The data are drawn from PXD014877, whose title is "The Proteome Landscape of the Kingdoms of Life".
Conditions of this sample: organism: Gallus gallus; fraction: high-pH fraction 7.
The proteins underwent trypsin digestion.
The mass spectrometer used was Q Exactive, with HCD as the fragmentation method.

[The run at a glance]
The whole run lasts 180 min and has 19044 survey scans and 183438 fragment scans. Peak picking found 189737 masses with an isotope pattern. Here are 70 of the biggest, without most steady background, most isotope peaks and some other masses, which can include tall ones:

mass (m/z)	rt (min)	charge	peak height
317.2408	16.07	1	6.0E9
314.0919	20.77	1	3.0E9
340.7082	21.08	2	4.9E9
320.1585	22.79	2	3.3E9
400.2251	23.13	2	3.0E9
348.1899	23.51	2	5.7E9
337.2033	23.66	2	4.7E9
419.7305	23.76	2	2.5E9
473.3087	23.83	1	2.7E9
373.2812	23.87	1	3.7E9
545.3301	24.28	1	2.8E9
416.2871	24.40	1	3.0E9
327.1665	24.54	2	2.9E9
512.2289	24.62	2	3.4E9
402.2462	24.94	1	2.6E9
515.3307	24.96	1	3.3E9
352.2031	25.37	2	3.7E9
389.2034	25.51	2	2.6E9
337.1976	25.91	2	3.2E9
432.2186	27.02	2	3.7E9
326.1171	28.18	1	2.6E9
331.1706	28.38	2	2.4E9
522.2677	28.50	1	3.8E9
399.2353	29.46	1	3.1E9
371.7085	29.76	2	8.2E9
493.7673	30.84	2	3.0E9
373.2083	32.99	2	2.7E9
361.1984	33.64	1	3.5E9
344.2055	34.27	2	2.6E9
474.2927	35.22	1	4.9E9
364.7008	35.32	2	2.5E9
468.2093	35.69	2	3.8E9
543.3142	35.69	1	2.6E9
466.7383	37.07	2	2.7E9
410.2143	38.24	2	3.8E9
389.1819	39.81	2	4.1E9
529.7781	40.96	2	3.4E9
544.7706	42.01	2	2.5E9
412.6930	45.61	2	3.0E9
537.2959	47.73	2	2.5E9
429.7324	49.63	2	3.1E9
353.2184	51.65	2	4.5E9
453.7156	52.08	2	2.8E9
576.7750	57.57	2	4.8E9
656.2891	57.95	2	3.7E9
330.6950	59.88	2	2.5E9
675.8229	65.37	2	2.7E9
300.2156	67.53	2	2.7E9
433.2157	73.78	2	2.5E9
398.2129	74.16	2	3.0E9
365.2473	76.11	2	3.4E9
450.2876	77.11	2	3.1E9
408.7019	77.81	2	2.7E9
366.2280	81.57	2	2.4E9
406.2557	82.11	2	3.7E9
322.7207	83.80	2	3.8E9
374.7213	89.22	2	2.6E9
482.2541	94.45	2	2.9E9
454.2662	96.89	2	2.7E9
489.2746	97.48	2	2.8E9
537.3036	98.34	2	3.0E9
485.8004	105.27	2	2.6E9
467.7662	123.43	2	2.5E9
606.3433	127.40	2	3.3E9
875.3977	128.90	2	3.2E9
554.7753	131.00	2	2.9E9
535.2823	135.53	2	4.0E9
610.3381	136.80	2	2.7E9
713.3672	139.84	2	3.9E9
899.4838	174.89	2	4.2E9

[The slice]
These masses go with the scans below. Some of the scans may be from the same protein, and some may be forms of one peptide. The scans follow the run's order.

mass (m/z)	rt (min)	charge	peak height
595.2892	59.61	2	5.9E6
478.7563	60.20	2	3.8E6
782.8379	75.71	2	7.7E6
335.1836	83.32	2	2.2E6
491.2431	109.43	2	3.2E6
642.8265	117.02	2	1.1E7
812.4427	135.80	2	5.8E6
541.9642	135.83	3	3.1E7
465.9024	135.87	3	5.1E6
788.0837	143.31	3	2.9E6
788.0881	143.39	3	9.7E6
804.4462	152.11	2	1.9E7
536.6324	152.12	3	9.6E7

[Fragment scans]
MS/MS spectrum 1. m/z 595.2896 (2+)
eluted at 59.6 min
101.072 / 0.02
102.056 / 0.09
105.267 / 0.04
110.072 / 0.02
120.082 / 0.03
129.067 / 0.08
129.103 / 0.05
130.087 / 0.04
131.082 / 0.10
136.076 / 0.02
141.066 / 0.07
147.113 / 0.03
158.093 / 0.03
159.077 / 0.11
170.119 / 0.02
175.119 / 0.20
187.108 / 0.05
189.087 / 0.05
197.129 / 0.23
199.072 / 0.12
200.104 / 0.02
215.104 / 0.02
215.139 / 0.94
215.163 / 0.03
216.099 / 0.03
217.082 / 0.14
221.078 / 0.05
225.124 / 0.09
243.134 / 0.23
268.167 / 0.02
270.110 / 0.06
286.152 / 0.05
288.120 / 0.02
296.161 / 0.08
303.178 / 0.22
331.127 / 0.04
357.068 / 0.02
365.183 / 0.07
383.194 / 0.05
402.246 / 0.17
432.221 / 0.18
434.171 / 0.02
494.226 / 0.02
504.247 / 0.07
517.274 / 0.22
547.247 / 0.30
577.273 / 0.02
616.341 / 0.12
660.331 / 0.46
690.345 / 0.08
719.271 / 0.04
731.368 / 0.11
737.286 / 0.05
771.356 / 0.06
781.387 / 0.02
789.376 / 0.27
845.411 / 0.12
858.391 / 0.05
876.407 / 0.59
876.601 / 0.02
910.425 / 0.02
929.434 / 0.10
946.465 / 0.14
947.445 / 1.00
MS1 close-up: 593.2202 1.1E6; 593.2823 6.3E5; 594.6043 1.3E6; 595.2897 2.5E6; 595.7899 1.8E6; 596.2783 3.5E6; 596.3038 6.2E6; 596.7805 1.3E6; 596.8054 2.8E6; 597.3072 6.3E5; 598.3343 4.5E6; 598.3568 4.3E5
Assigned peaks:
101.072,imm. Q
102.056,a1
158.093,y1-NH3
175.119,y1
189.087,internal SE-CO
199.072,internal SE-H2O
215.139,a2
217.082,internal SE
225.124,b2-H2O
243.134,b2
270.110,internal ASE-H2O
286.152,y2-NH3
288.120,internal ASE
296.161,b3-H2O
303.178,y2
383.194,b4-H2O
432.221,y3
547.247,y4
660.331,y5
789.376,y6
858.391,y7-H2O
876.407,y7
929.434,y8-H2O
947.445,y8
Sequence: EIASELDEQR (confident, 99%)
Protein: Kinesin family member 20B (KIF20B, A0A8V0Z6D7)
Likely co-fragmented peptide: SAM[+15.9949]QSDTVTNDVDVQR, 3+, precursor 594.60. Ions: b2 159.077, y3 402.246, b4 434.171, y4 517.274, y5 616.341, y6 731.368, y7 845.411, y8 946.465

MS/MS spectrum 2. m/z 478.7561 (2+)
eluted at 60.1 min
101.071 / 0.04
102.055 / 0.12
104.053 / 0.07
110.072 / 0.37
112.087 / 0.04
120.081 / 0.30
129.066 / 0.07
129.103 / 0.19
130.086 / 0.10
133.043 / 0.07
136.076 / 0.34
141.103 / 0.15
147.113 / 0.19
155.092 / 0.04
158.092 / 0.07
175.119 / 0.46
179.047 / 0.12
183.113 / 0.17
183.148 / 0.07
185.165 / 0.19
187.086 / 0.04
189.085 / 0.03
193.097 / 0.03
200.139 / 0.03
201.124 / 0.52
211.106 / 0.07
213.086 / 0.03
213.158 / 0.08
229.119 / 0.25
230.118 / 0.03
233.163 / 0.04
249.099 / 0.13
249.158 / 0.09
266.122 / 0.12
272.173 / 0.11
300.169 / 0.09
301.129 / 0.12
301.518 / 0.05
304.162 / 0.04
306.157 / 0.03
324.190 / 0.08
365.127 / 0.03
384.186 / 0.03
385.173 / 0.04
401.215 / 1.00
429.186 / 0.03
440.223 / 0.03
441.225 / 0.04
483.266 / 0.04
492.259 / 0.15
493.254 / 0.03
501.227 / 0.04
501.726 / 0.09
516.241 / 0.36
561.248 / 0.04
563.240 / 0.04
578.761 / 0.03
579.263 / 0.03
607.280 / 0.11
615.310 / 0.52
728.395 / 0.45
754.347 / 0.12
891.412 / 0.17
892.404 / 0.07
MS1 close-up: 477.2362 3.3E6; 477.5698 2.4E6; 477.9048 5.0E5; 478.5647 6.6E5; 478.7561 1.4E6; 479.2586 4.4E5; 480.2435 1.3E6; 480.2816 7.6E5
Assigned peaks:
102.055,a1
112.087,imm. R-NH3
158.092,y1-NH3
175.119,y1
185.165,internal VI-CO
201.124,a2
211.106,b2-H2O
213.086,internal DP
213.158,internal VI
229.119,b2
304.162,y2
324.190,b3-H2O
384.186,y3-NH3
401.215,y3
516.241,y4
615.310,y5
728.395,y6
Sequence: EVIVDPER (confident, 99%)
Protein: Gypsy retrotransposon integrase-like protein 1 (A0A8V1A0P8)

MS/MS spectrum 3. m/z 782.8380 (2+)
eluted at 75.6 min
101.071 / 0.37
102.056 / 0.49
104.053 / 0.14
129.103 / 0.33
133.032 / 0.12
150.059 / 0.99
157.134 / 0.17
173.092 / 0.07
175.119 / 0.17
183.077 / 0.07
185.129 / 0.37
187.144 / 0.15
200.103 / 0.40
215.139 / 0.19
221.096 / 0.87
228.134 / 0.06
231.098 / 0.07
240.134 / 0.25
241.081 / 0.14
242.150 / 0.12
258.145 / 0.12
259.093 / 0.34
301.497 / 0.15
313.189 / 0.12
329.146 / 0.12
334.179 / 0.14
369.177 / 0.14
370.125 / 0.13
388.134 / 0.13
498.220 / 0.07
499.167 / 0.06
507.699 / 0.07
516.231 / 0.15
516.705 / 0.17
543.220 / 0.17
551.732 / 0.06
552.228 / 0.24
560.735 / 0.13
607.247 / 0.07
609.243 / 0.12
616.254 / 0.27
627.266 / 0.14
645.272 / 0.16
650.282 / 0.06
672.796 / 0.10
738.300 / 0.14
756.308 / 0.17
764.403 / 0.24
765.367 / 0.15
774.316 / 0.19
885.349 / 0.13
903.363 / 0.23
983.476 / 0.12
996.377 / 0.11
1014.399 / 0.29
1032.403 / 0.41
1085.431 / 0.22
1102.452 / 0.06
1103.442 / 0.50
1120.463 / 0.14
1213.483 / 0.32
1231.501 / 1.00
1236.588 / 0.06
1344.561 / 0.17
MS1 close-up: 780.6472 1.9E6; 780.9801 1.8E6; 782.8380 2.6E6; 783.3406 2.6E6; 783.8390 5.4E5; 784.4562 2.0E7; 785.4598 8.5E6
Assigned peaks:
102.056,a1
129.103,y1-H2O
231.098,a2
241.081,b2-H2O
259.093,b2
370.125,b3-H2O
388.134,b3
498.220,b4-H2O
507.699,b8-H2O 2+
516.231,b4
516.705,b8 2+
627.266,b5-H2O
645.272,b5
756.308,b6-H2O
774.316,b6
885.349,b7-H2O
903.363,b7
1014.399,b8-H2O
1032.403,b8
Sequence: EEEKEEEEDRDK (possible, 45%)
Protein: Timeless family protein (DDB_G0287103, Q54KW8, Dictyostelium discoideum), if the peptide is right

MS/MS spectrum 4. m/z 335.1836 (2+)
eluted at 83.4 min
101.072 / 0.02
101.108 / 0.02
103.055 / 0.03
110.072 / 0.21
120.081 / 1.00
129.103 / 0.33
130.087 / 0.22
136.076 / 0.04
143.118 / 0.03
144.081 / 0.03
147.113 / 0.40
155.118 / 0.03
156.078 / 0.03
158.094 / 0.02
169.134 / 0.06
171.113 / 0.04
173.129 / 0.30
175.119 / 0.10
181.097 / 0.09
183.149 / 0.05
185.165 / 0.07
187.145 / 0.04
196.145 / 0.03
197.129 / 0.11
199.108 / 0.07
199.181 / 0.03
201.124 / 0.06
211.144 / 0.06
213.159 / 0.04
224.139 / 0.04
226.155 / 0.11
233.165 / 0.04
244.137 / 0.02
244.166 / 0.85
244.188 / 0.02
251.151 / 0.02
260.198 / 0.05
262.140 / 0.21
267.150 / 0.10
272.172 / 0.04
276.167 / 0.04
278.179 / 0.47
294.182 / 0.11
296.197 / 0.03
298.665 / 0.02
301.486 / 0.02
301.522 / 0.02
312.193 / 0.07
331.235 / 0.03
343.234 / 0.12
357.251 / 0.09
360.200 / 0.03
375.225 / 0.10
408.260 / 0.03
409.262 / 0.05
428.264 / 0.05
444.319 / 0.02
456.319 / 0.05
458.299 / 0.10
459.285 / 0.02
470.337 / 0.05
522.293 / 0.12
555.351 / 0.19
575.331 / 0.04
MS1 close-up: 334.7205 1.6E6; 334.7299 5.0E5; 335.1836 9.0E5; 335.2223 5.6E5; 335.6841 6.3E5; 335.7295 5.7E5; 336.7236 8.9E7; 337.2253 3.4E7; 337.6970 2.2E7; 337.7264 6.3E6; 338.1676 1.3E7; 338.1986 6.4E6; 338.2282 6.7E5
Assigned peaks: none made
Sequence: no reliable match

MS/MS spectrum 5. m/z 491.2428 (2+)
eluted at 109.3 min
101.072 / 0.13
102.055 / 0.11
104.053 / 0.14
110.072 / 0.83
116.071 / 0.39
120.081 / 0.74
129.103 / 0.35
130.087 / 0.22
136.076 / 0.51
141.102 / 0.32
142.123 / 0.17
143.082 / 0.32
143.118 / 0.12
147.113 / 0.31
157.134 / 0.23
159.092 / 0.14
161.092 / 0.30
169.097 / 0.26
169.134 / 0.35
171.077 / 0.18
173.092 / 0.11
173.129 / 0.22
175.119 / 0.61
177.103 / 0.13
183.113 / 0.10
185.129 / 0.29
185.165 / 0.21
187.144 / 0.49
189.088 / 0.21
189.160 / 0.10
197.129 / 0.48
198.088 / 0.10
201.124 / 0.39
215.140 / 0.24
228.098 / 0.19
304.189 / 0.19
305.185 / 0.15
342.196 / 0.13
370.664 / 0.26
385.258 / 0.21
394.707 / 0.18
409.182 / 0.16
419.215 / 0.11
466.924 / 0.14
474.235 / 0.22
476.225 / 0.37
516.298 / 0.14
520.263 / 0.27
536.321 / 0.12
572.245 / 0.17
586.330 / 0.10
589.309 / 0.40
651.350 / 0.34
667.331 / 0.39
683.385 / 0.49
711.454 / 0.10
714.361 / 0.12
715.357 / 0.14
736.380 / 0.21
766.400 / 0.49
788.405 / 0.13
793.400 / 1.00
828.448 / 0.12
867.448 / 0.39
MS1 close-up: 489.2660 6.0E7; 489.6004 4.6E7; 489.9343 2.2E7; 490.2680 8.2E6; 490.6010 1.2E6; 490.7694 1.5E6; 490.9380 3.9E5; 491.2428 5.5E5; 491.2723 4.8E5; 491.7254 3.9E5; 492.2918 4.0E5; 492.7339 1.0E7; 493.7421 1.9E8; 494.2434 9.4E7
Assigned peaks:
120.081,imm. F
159.092,imm. W
161.092,a2
171.077,b2-H2O
175.119,y1
189.088,b2
228.098,b3-H2O
476.225,y3
589.309,y4
736.380,y5
793.400,y6
Sequence: STGFLWDR (probable, 90%)
Protein: Kinesin family member 20B (KIF20B, A0A8V0Z6D7)

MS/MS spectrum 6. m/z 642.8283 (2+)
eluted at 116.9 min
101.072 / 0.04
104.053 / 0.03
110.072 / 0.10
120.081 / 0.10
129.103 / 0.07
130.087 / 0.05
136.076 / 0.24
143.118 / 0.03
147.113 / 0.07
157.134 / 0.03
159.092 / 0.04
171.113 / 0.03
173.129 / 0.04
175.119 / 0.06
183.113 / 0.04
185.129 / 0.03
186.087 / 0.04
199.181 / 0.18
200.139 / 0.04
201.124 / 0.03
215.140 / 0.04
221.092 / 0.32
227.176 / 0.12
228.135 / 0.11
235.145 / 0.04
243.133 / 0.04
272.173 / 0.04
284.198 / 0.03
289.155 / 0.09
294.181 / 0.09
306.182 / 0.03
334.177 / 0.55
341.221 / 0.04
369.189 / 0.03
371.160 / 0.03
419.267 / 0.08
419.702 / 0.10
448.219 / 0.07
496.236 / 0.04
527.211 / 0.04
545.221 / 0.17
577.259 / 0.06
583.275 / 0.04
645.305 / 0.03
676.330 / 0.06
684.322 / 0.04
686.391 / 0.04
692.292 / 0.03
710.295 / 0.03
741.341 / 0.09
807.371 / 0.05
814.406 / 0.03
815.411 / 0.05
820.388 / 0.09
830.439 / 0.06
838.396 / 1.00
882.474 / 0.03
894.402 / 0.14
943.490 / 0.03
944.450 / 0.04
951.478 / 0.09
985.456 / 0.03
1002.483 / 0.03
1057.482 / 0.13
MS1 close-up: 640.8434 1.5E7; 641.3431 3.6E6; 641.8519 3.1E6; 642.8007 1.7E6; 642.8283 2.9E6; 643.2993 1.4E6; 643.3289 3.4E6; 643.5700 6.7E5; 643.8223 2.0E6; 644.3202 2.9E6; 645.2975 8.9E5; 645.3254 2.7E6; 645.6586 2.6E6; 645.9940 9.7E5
Assigned peaks:
120.081,imm. F
129.103,y1-H2O
130.087,y1-NH3
136.076,imm. Y
143.118,internal GL-CO
147.113,y1
171.113,internal GL
199.181,internal LL-CO
221.092,b2
227.176,internal LL
284.198,internal GLL
294.181,y2
306.182,a3
334.177,b3
419.702,y8 2+
496.236,y4
545.221,internal PGTSSD
583.275,y5
684.322,y6
741.341,y7
820.388,y8-H2O
838.396,y8
951.478,y9
Sequence: YGLLPGTSSDFK (confident, 99%)
Protein: Zinc finger and BTB domain containing 10 (ZBTB10, A0A8V0XP80)

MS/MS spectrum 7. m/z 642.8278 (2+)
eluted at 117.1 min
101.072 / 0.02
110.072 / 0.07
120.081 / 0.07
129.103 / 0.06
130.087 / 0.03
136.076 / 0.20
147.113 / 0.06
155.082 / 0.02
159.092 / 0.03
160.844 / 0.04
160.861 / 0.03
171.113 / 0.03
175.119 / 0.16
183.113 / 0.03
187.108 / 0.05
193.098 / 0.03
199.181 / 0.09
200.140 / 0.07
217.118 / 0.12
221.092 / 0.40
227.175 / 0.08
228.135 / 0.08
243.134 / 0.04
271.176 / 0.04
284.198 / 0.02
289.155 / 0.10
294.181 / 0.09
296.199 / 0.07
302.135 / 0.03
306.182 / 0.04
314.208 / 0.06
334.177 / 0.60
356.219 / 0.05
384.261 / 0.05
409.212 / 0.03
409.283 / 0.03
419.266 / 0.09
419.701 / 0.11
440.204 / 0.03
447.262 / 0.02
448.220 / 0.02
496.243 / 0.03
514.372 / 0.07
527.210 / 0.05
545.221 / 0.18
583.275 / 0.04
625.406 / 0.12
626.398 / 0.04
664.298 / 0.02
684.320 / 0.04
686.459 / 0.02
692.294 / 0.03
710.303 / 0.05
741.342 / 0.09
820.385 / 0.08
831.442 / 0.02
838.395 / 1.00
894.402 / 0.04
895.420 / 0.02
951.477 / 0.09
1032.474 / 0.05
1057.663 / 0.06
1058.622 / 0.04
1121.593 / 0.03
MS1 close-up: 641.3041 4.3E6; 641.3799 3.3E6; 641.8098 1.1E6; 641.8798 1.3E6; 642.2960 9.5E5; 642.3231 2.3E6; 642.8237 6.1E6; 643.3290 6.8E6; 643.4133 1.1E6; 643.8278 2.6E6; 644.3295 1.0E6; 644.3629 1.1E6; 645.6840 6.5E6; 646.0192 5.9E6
The same precursor as scan 6 and at about the same time. Shared peaks include scan 6's y2, y4, y5, y6, y7, y8, y8 2+ and y9.
Assigned peaks:
120.081,imm. F
129.103,y1-H2O
130.087,y1-NH3
136.076,imm. Y
147.113,y1
155.082,internal PG
171.113,internal GL
193.098,a2
199.181,internal LL-CO
221.092,b2
227.175,internal LL
284.198,internal GLL
294.181,y2
306.182,a3
334.177,b3
409.212,y3
419.266,a4
419.701,y8 2+
447.262,b4
496.243,y4
545.221,internal PGTSSD
583.275,y5
684.320,y6
741.342,y7
820.385,y8-H2O
838.395,y8
951.477,y9
1121.593,y11
Sequence: YGLLPGTSSDFK (confident, 99%)
Protein: Zinc finger and BTB domain containing 10 (ZBTB10, A0A8V0XP80)

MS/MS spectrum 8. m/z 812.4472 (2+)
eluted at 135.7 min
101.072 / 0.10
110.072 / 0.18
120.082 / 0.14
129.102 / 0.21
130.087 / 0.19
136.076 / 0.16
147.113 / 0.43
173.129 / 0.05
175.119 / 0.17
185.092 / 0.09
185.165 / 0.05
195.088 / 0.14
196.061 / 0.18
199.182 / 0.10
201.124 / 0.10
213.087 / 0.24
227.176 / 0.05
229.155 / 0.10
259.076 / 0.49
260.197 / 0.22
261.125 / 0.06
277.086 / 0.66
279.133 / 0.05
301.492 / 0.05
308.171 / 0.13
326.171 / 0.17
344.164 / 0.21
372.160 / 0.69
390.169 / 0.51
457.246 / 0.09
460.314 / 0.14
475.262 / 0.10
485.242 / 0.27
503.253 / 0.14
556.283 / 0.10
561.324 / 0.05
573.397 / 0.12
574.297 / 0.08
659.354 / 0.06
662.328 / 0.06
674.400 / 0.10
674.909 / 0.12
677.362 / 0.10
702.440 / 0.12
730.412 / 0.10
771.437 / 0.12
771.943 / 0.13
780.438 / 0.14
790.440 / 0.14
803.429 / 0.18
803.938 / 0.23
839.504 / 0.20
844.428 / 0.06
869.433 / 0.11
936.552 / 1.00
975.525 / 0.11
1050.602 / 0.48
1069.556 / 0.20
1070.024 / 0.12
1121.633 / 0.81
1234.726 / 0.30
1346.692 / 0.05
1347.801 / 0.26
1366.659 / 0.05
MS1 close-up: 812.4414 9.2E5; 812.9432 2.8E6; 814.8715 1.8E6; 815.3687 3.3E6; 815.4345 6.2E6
Assigned peaks:
110.072,imm. H
129.102,y1-H2O
130.087,y1-NH3
147.113,y1
173.129,internal LS-CO
199.182,internal LL-CO
201.124,internal LS
213.087,b2-CH4SO
227.176,internal LL
259.076,b2-H2O
260.197,y2
261.125,internal M[+15.9949]L
277.086,b2
326.171,b3-CH4SO
372.160,b3-H2O
390.169,b3
460.314,y4
475.262,a4
485.242,b4-H2O
503.253,b4
556.283,b5-H2O
561.324,y10 2+
573.397,y5
574.297,b5
674.400,y12 2+
677.362,internal PHELSL
702.440,y6
803.938,p-NH3 2+
839.504,y7
936.552,y8
1050.602,y9
1121.633,y10
1234.726,y11
1346.692,b12-H2O
1347.801,y12
Sequence: EM[+15.9949]LLANPHELSLLK (probable, 90%)
Protein: DNA damage inducible 1 homolog 2 (DDI2, A0A1D5NXK6)

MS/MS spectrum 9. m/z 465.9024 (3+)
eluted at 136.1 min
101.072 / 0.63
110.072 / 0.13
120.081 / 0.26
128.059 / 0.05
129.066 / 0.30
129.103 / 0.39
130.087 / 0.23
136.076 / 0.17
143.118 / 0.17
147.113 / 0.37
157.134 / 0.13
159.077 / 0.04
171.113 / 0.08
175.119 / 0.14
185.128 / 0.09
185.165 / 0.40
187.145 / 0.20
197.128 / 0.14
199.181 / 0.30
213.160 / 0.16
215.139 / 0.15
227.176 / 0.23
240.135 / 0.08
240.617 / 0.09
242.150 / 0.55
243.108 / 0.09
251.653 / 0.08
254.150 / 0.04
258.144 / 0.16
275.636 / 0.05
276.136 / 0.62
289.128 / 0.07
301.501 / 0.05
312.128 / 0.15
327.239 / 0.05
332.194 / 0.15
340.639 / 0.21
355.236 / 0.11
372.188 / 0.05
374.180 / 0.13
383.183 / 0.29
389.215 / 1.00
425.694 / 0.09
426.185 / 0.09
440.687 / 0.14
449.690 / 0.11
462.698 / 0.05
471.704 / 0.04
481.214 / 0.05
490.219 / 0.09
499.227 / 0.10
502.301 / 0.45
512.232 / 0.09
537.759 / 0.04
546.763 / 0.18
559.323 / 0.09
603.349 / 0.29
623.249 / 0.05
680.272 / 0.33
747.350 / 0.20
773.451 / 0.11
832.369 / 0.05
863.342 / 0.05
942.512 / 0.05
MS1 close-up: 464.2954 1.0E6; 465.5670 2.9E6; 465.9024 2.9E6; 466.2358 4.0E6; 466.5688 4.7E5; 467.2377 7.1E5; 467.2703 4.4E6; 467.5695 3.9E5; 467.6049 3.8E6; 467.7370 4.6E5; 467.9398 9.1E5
Assigned peaks: none made
Sequence: unidentified

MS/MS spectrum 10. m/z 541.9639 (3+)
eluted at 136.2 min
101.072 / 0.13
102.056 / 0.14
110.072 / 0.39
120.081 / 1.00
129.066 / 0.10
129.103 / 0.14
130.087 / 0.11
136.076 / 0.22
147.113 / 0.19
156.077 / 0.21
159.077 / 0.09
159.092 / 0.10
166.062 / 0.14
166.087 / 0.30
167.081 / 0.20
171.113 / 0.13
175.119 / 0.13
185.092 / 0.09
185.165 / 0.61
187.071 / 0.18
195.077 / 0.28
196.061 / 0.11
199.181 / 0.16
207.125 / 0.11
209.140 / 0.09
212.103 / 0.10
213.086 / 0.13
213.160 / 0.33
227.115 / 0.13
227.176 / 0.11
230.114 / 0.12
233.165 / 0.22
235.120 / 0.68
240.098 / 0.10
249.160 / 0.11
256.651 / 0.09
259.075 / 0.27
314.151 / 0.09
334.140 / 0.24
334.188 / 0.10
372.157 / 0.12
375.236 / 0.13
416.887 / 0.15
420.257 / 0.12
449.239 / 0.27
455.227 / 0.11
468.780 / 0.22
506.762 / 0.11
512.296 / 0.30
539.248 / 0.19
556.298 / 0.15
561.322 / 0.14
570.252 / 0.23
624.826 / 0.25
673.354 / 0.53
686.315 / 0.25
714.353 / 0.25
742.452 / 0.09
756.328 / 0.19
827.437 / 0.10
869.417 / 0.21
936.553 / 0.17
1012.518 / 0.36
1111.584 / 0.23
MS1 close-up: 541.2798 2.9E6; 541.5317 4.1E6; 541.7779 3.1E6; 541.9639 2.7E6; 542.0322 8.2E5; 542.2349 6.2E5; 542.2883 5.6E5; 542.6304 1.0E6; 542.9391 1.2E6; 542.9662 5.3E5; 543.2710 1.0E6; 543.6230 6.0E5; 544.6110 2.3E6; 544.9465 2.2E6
The same neutral mass as scan 8, in a different charge state and at about the same time. The peaks in common include scan 8's y1, y8 and y10 2+.
Assigned peaks:
102.056,a1
110.072,imm. H
129.103,y1-H2O
130.087,y1-NH3
147.113,y1
213.086,b2-CH4SO
259.075,b2-H2O
372.157,b3-H2O
420.257,y7 2+
468.780,y8 2+
561.322,y10 2+
936.553,y8
Sequence: EM[+15.9949]LLANPHELSLLK (probable, 90%)
Protein: DNA damage inducible 1 homolog 2 (DDI2, A0A1D5NXK6)

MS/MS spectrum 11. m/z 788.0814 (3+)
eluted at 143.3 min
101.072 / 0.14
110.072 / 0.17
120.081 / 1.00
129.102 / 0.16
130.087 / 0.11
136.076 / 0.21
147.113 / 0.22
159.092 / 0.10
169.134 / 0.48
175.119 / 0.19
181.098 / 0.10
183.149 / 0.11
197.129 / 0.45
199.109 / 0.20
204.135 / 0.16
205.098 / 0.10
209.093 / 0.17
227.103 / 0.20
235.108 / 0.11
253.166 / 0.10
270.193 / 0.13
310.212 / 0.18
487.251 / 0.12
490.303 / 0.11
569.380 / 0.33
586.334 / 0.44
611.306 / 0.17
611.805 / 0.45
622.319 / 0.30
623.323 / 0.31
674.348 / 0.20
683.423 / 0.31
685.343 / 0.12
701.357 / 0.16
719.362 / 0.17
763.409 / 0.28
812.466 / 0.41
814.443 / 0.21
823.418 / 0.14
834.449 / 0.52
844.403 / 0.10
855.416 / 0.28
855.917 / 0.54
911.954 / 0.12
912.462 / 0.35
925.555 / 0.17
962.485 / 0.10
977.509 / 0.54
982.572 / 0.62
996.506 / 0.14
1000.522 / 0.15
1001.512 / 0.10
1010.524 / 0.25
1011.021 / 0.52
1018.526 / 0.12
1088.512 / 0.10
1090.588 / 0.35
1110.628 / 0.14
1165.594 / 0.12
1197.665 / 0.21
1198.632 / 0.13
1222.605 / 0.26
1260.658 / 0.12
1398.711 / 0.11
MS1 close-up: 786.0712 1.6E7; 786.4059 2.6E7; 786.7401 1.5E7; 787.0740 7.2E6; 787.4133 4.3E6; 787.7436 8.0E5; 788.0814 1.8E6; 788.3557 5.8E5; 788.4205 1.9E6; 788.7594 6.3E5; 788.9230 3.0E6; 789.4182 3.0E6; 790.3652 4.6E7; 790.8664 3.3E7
Assigned peaks:
101.072,imm. Q
120.081,imm. F
175.119,y1
253.166,b2-NH3
270.193,b2
569.380,y5
683.423,y6
719.362,b14 2+
763.409,b7
812.466,y7
834.449,b8
925.555,y8
982.572,y9
1000.522,b10-H2O
1001.512,b10-NH3
1018.526,b10
1110.628,y10
1165.594,b11
1197.665,y11
Sequence: LRPSPPDAPSFSQGLENPALLR (probable, 90%)
Protein: DNA damage inducible 1 homolog 2 (DDI2, A0A1D5NXK6)

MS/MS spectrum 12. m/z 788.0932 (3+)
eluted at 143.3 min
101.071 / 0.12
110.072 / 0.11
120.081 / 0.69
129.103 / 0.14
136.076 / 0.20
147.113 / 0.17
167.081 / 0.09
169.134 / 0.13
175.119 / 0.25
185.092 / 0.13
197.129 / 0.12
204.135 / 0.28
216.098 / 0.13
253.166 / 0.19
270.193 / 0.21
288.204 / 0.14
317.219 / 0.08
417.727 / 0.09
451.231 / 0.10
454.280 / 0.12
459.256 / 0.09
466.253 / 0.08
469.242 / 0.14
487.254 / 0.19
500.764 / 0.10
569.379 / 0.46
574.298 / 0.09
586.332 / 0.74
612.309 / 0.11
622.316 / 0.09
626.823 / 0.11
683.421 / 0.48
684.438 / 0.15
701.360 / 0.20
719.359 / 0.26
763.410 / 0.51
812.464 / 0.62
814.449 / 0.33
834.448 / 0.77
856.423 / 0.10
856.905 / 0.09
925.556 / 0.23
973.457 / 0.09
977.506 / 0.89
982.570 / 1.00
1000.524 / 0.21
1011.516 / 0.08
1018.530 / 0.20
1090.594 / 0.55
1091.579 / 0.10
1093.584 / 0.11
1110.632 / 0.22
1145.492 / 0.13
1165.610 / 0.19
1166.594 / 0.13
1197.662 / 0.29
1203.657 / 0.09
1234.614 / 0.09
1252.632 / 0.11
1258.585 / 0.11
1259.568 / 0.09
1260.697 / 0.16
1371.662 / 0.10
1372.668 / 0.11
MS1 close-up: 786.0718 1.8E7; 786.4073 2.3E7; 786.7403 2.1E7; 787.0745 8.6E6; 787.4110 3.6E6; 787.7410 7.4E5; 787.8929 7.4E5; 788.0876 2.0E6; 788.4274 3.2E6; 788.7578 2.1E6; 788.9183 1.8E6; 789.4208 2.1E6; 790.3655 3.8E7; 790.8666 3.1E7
The same precursor as scan 11 and at about the same time. Shared peaks include scan 11's y1, y5, y6, y7, y8, y9, y10 and y11.
Assigned peaks:
101.071,imm. Q
120.081,imm. F
167.081,internal PS-H2O
175.119,y1
185.092,internal PS
216.098,internal SQ
253.166,b2-NH3
270.193,b2
288.204,y2
417.727,b8 2+
454.280,b4
466.253,b9 2+
500.764,b10-H2O 2+
569.379,y5
574.298,b11-H2O 2+
626.823,b12 2+
683.421,y6
719.359,b14 2+
763.410,b7
812.464,y7
834.448,b8
925.556,y8
982.570,y9
1000.524,b10-H2O
1018.530,b10
1110.632,y10
1165.610,b11
1197.662,y11
1234.614,b12-H2O
1252.632,b12
Sequence: LRPSPPDAPSFSQGLENPALLR (probable, 90%)
Protein: DNA damage inducible 1 homolog 2 (DDI2, A0A1D5NXK6)

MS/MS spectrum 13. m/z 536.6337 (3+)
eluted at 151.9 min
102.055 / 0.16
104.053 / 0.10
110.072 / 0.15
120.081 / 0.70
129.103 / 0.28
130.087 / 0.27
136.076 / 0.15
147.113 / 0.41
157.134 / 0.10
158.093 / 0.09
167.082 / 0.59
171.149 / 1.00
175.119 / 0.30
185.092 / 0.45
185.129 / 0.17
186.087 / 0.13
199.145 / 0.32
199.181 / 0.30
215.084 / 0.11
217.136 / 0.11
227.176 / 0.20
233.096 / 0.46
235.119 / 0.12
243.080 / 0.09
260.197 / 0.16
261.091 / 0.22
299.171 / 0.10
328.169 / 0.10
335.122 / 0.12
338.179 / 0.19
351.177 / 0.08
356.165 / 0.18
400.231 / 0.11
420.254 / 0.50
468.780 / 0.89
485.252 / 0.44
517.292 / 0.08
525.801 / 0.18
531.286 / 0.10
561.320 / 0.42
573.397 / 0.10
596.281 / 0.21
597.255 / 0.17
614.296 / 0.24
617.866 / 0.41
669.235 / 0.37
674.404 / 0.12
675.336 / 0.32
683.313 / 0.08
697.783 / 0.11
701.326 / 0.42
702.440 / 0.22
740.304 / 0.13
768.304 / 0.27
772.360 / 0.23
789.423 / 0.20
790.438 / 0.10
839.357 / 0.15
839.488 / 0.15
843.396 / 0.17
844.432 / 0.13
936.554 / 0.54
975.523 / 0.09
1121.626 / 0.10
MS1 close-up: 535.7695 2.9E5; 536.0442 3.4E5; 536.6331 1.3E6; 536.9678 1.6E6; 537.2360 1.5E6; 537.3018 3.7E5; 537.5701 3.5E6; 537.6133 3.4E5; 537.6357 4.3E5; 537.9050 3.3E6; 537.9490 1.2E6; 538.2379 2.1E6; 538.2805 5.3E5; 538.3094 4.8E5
Relative to scan 10, the neutral mass is about 15.99 Da lighter. The peaks in common include that scan's y1, y7 2+, y8, y8 2+ and y10 2+.
Assigned peaks:
102.055,a1
104.053,imm. M
110.072,imm. H
129.103,y1-H2O
130.087,y1-NH3
147.113,y1
233.096,a2
243.080,b2-H2O
260.197,y2
261.091,b2
299.171,internal LAN
356.165,b3-H2O
420.254,y7 2+
468.780,y8 2+
517.292,y9-NH3 2+
525.801,y9 2+
561.320,y10 2+
573.397,y5
617.866,y11 2+
674.404,y12 2+
702.440,y6
936.554,y8
1121.626,y10
Sequence: EMLLANPHELSLLK (confident, 99%)
Protein: DNA damage inducible 1 homolog 2 (DDI2, A0A1D5NXK6)

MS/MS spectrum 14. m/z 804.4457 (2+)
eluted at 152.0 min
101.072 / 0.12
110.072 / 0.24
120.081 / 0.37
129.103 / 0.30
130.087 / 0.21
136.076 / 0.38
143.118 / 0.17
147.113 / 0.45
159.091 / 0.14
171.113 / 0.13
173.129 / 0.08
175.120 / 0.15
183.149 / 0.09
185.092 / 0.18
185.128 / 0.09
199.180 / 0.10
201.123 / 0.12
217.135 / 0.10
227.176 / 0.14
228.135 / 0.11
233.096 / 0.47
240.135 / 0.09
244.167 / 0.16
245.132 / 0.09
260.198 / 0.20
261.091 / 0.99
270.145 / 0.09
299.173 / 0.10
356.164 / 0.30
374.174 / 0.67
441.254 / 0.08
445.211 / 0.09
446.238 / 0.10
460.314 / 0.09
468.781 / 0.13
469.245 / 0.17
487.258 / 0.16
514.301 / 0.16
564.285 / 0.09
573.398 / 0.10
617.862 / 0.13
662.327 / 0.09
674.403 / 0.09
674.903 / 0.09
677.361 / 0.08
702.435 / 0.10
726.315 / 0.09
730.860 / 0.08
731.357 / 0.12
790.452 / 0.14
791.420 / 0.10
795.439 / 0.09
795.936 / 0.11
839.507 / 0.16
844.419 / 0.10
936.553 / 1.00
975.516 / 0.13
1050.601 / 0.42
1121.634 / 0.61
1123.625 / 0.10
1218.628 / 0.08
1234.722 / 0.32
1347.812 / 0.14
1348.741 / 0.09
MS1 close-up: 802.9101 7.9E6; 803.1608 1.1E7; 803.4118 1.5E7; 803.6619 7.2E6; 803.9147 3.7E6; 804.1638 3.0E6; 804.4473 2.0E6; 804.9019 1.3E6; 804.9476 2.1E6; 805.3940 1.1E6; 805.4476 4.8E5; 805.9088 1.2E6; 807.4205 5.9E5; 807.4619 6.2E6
Same neutral mass as scan 13, at another charge and at about the same time. Shared peaks include scan 13's y2, y5, y6, y8, y8 2+, y10, y11 2+ and y12 2+.
Assigned peaks:
110.072,imm. H
129.103,y1-H2O
130.087,y1-NH3
147.113,y1
173.129,internal LS-CO
185.128,internal LA
199.180,internal LL-CO
201.123,internal LS
227.176,internal LL
233.096,a2
245.132,internal ML
260.198,y2
261.091,b2
299.173,internal LAN
356.164,b3-H2O
374.174,b3
445.211,b8-NH3 2+
460.314,y4
468.781,y8 2+
469.245,b4-H2O
487.258,b4
573.398,y5
617.862,y11 2+
674.403,y12 2+
674.903,y12 2+ 13C
677.361,internal PHELSL
702.435,y6
795.439,p-H2O 2+
795.936,p-NH3 2+
839.507,y7
936.553,y8
1050.601,y9
1121.634,y10
1234.722,y11
1347.812,y12
Sequence: EMLLANPHELSLLK (confident, 99%)
Protein: DNA damage inducible 1 homolog 2 (DDI2, A0A1D5NXK6)

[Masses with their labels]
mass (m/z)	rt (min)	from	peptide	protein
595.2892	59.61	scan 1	EIASELDEQR	KIF20B
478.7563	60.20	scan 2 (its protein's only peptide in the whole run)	EVIVDPER	Gypsy retrotransposon integrase-like protein 1 (A0A8V1A0P8) (rests on one peptide)
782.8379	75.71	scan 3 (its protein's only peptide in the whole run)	EEEKEEEEDRDK (only a guess)	Timeless family protein (Q54KW8), if the peptide is right (rests on one peptide)
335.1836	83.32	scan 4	unknown	-
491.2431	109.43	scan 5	STGFLWDR	KIF20B
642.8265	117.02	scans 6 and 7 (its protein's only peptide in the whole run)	YGLLPGTSSDFK	ZBTB10 (rests on one peptide)
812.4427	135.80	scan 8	EM[+15.9949]LLANPHELSLLK	DDI2
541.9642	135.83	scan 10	EM[+15.9949]LLANPHELSLLK	DDI2
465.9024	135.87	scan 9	unknown	-
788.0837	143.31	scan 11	LRPSPPDAPSFSQGLENPALLR	DDI2
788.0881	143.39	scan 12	LRPSPPDAPSFSQGLENPALLR	DDI2
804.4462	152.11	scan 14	EMLLANPHELSLLK	DDI2
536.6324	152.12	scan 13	EMLLANPHELSLLK	DDI2

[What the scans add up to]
- Scans 1 and 5: 2 peptides of Kinesin family member 20B (KIF20B, A0A8V0Z6D7). These scans cover residues 512-519 and 955-964 of its 1886 residues.
- Scans 8, 10, 11, 12, 13 and 14: 2 peptides of DNA damage inducible 1 homolog 2 (DDI2, A0A1D5NXK6). These scans cover residues 116-151 of its 1017 residues.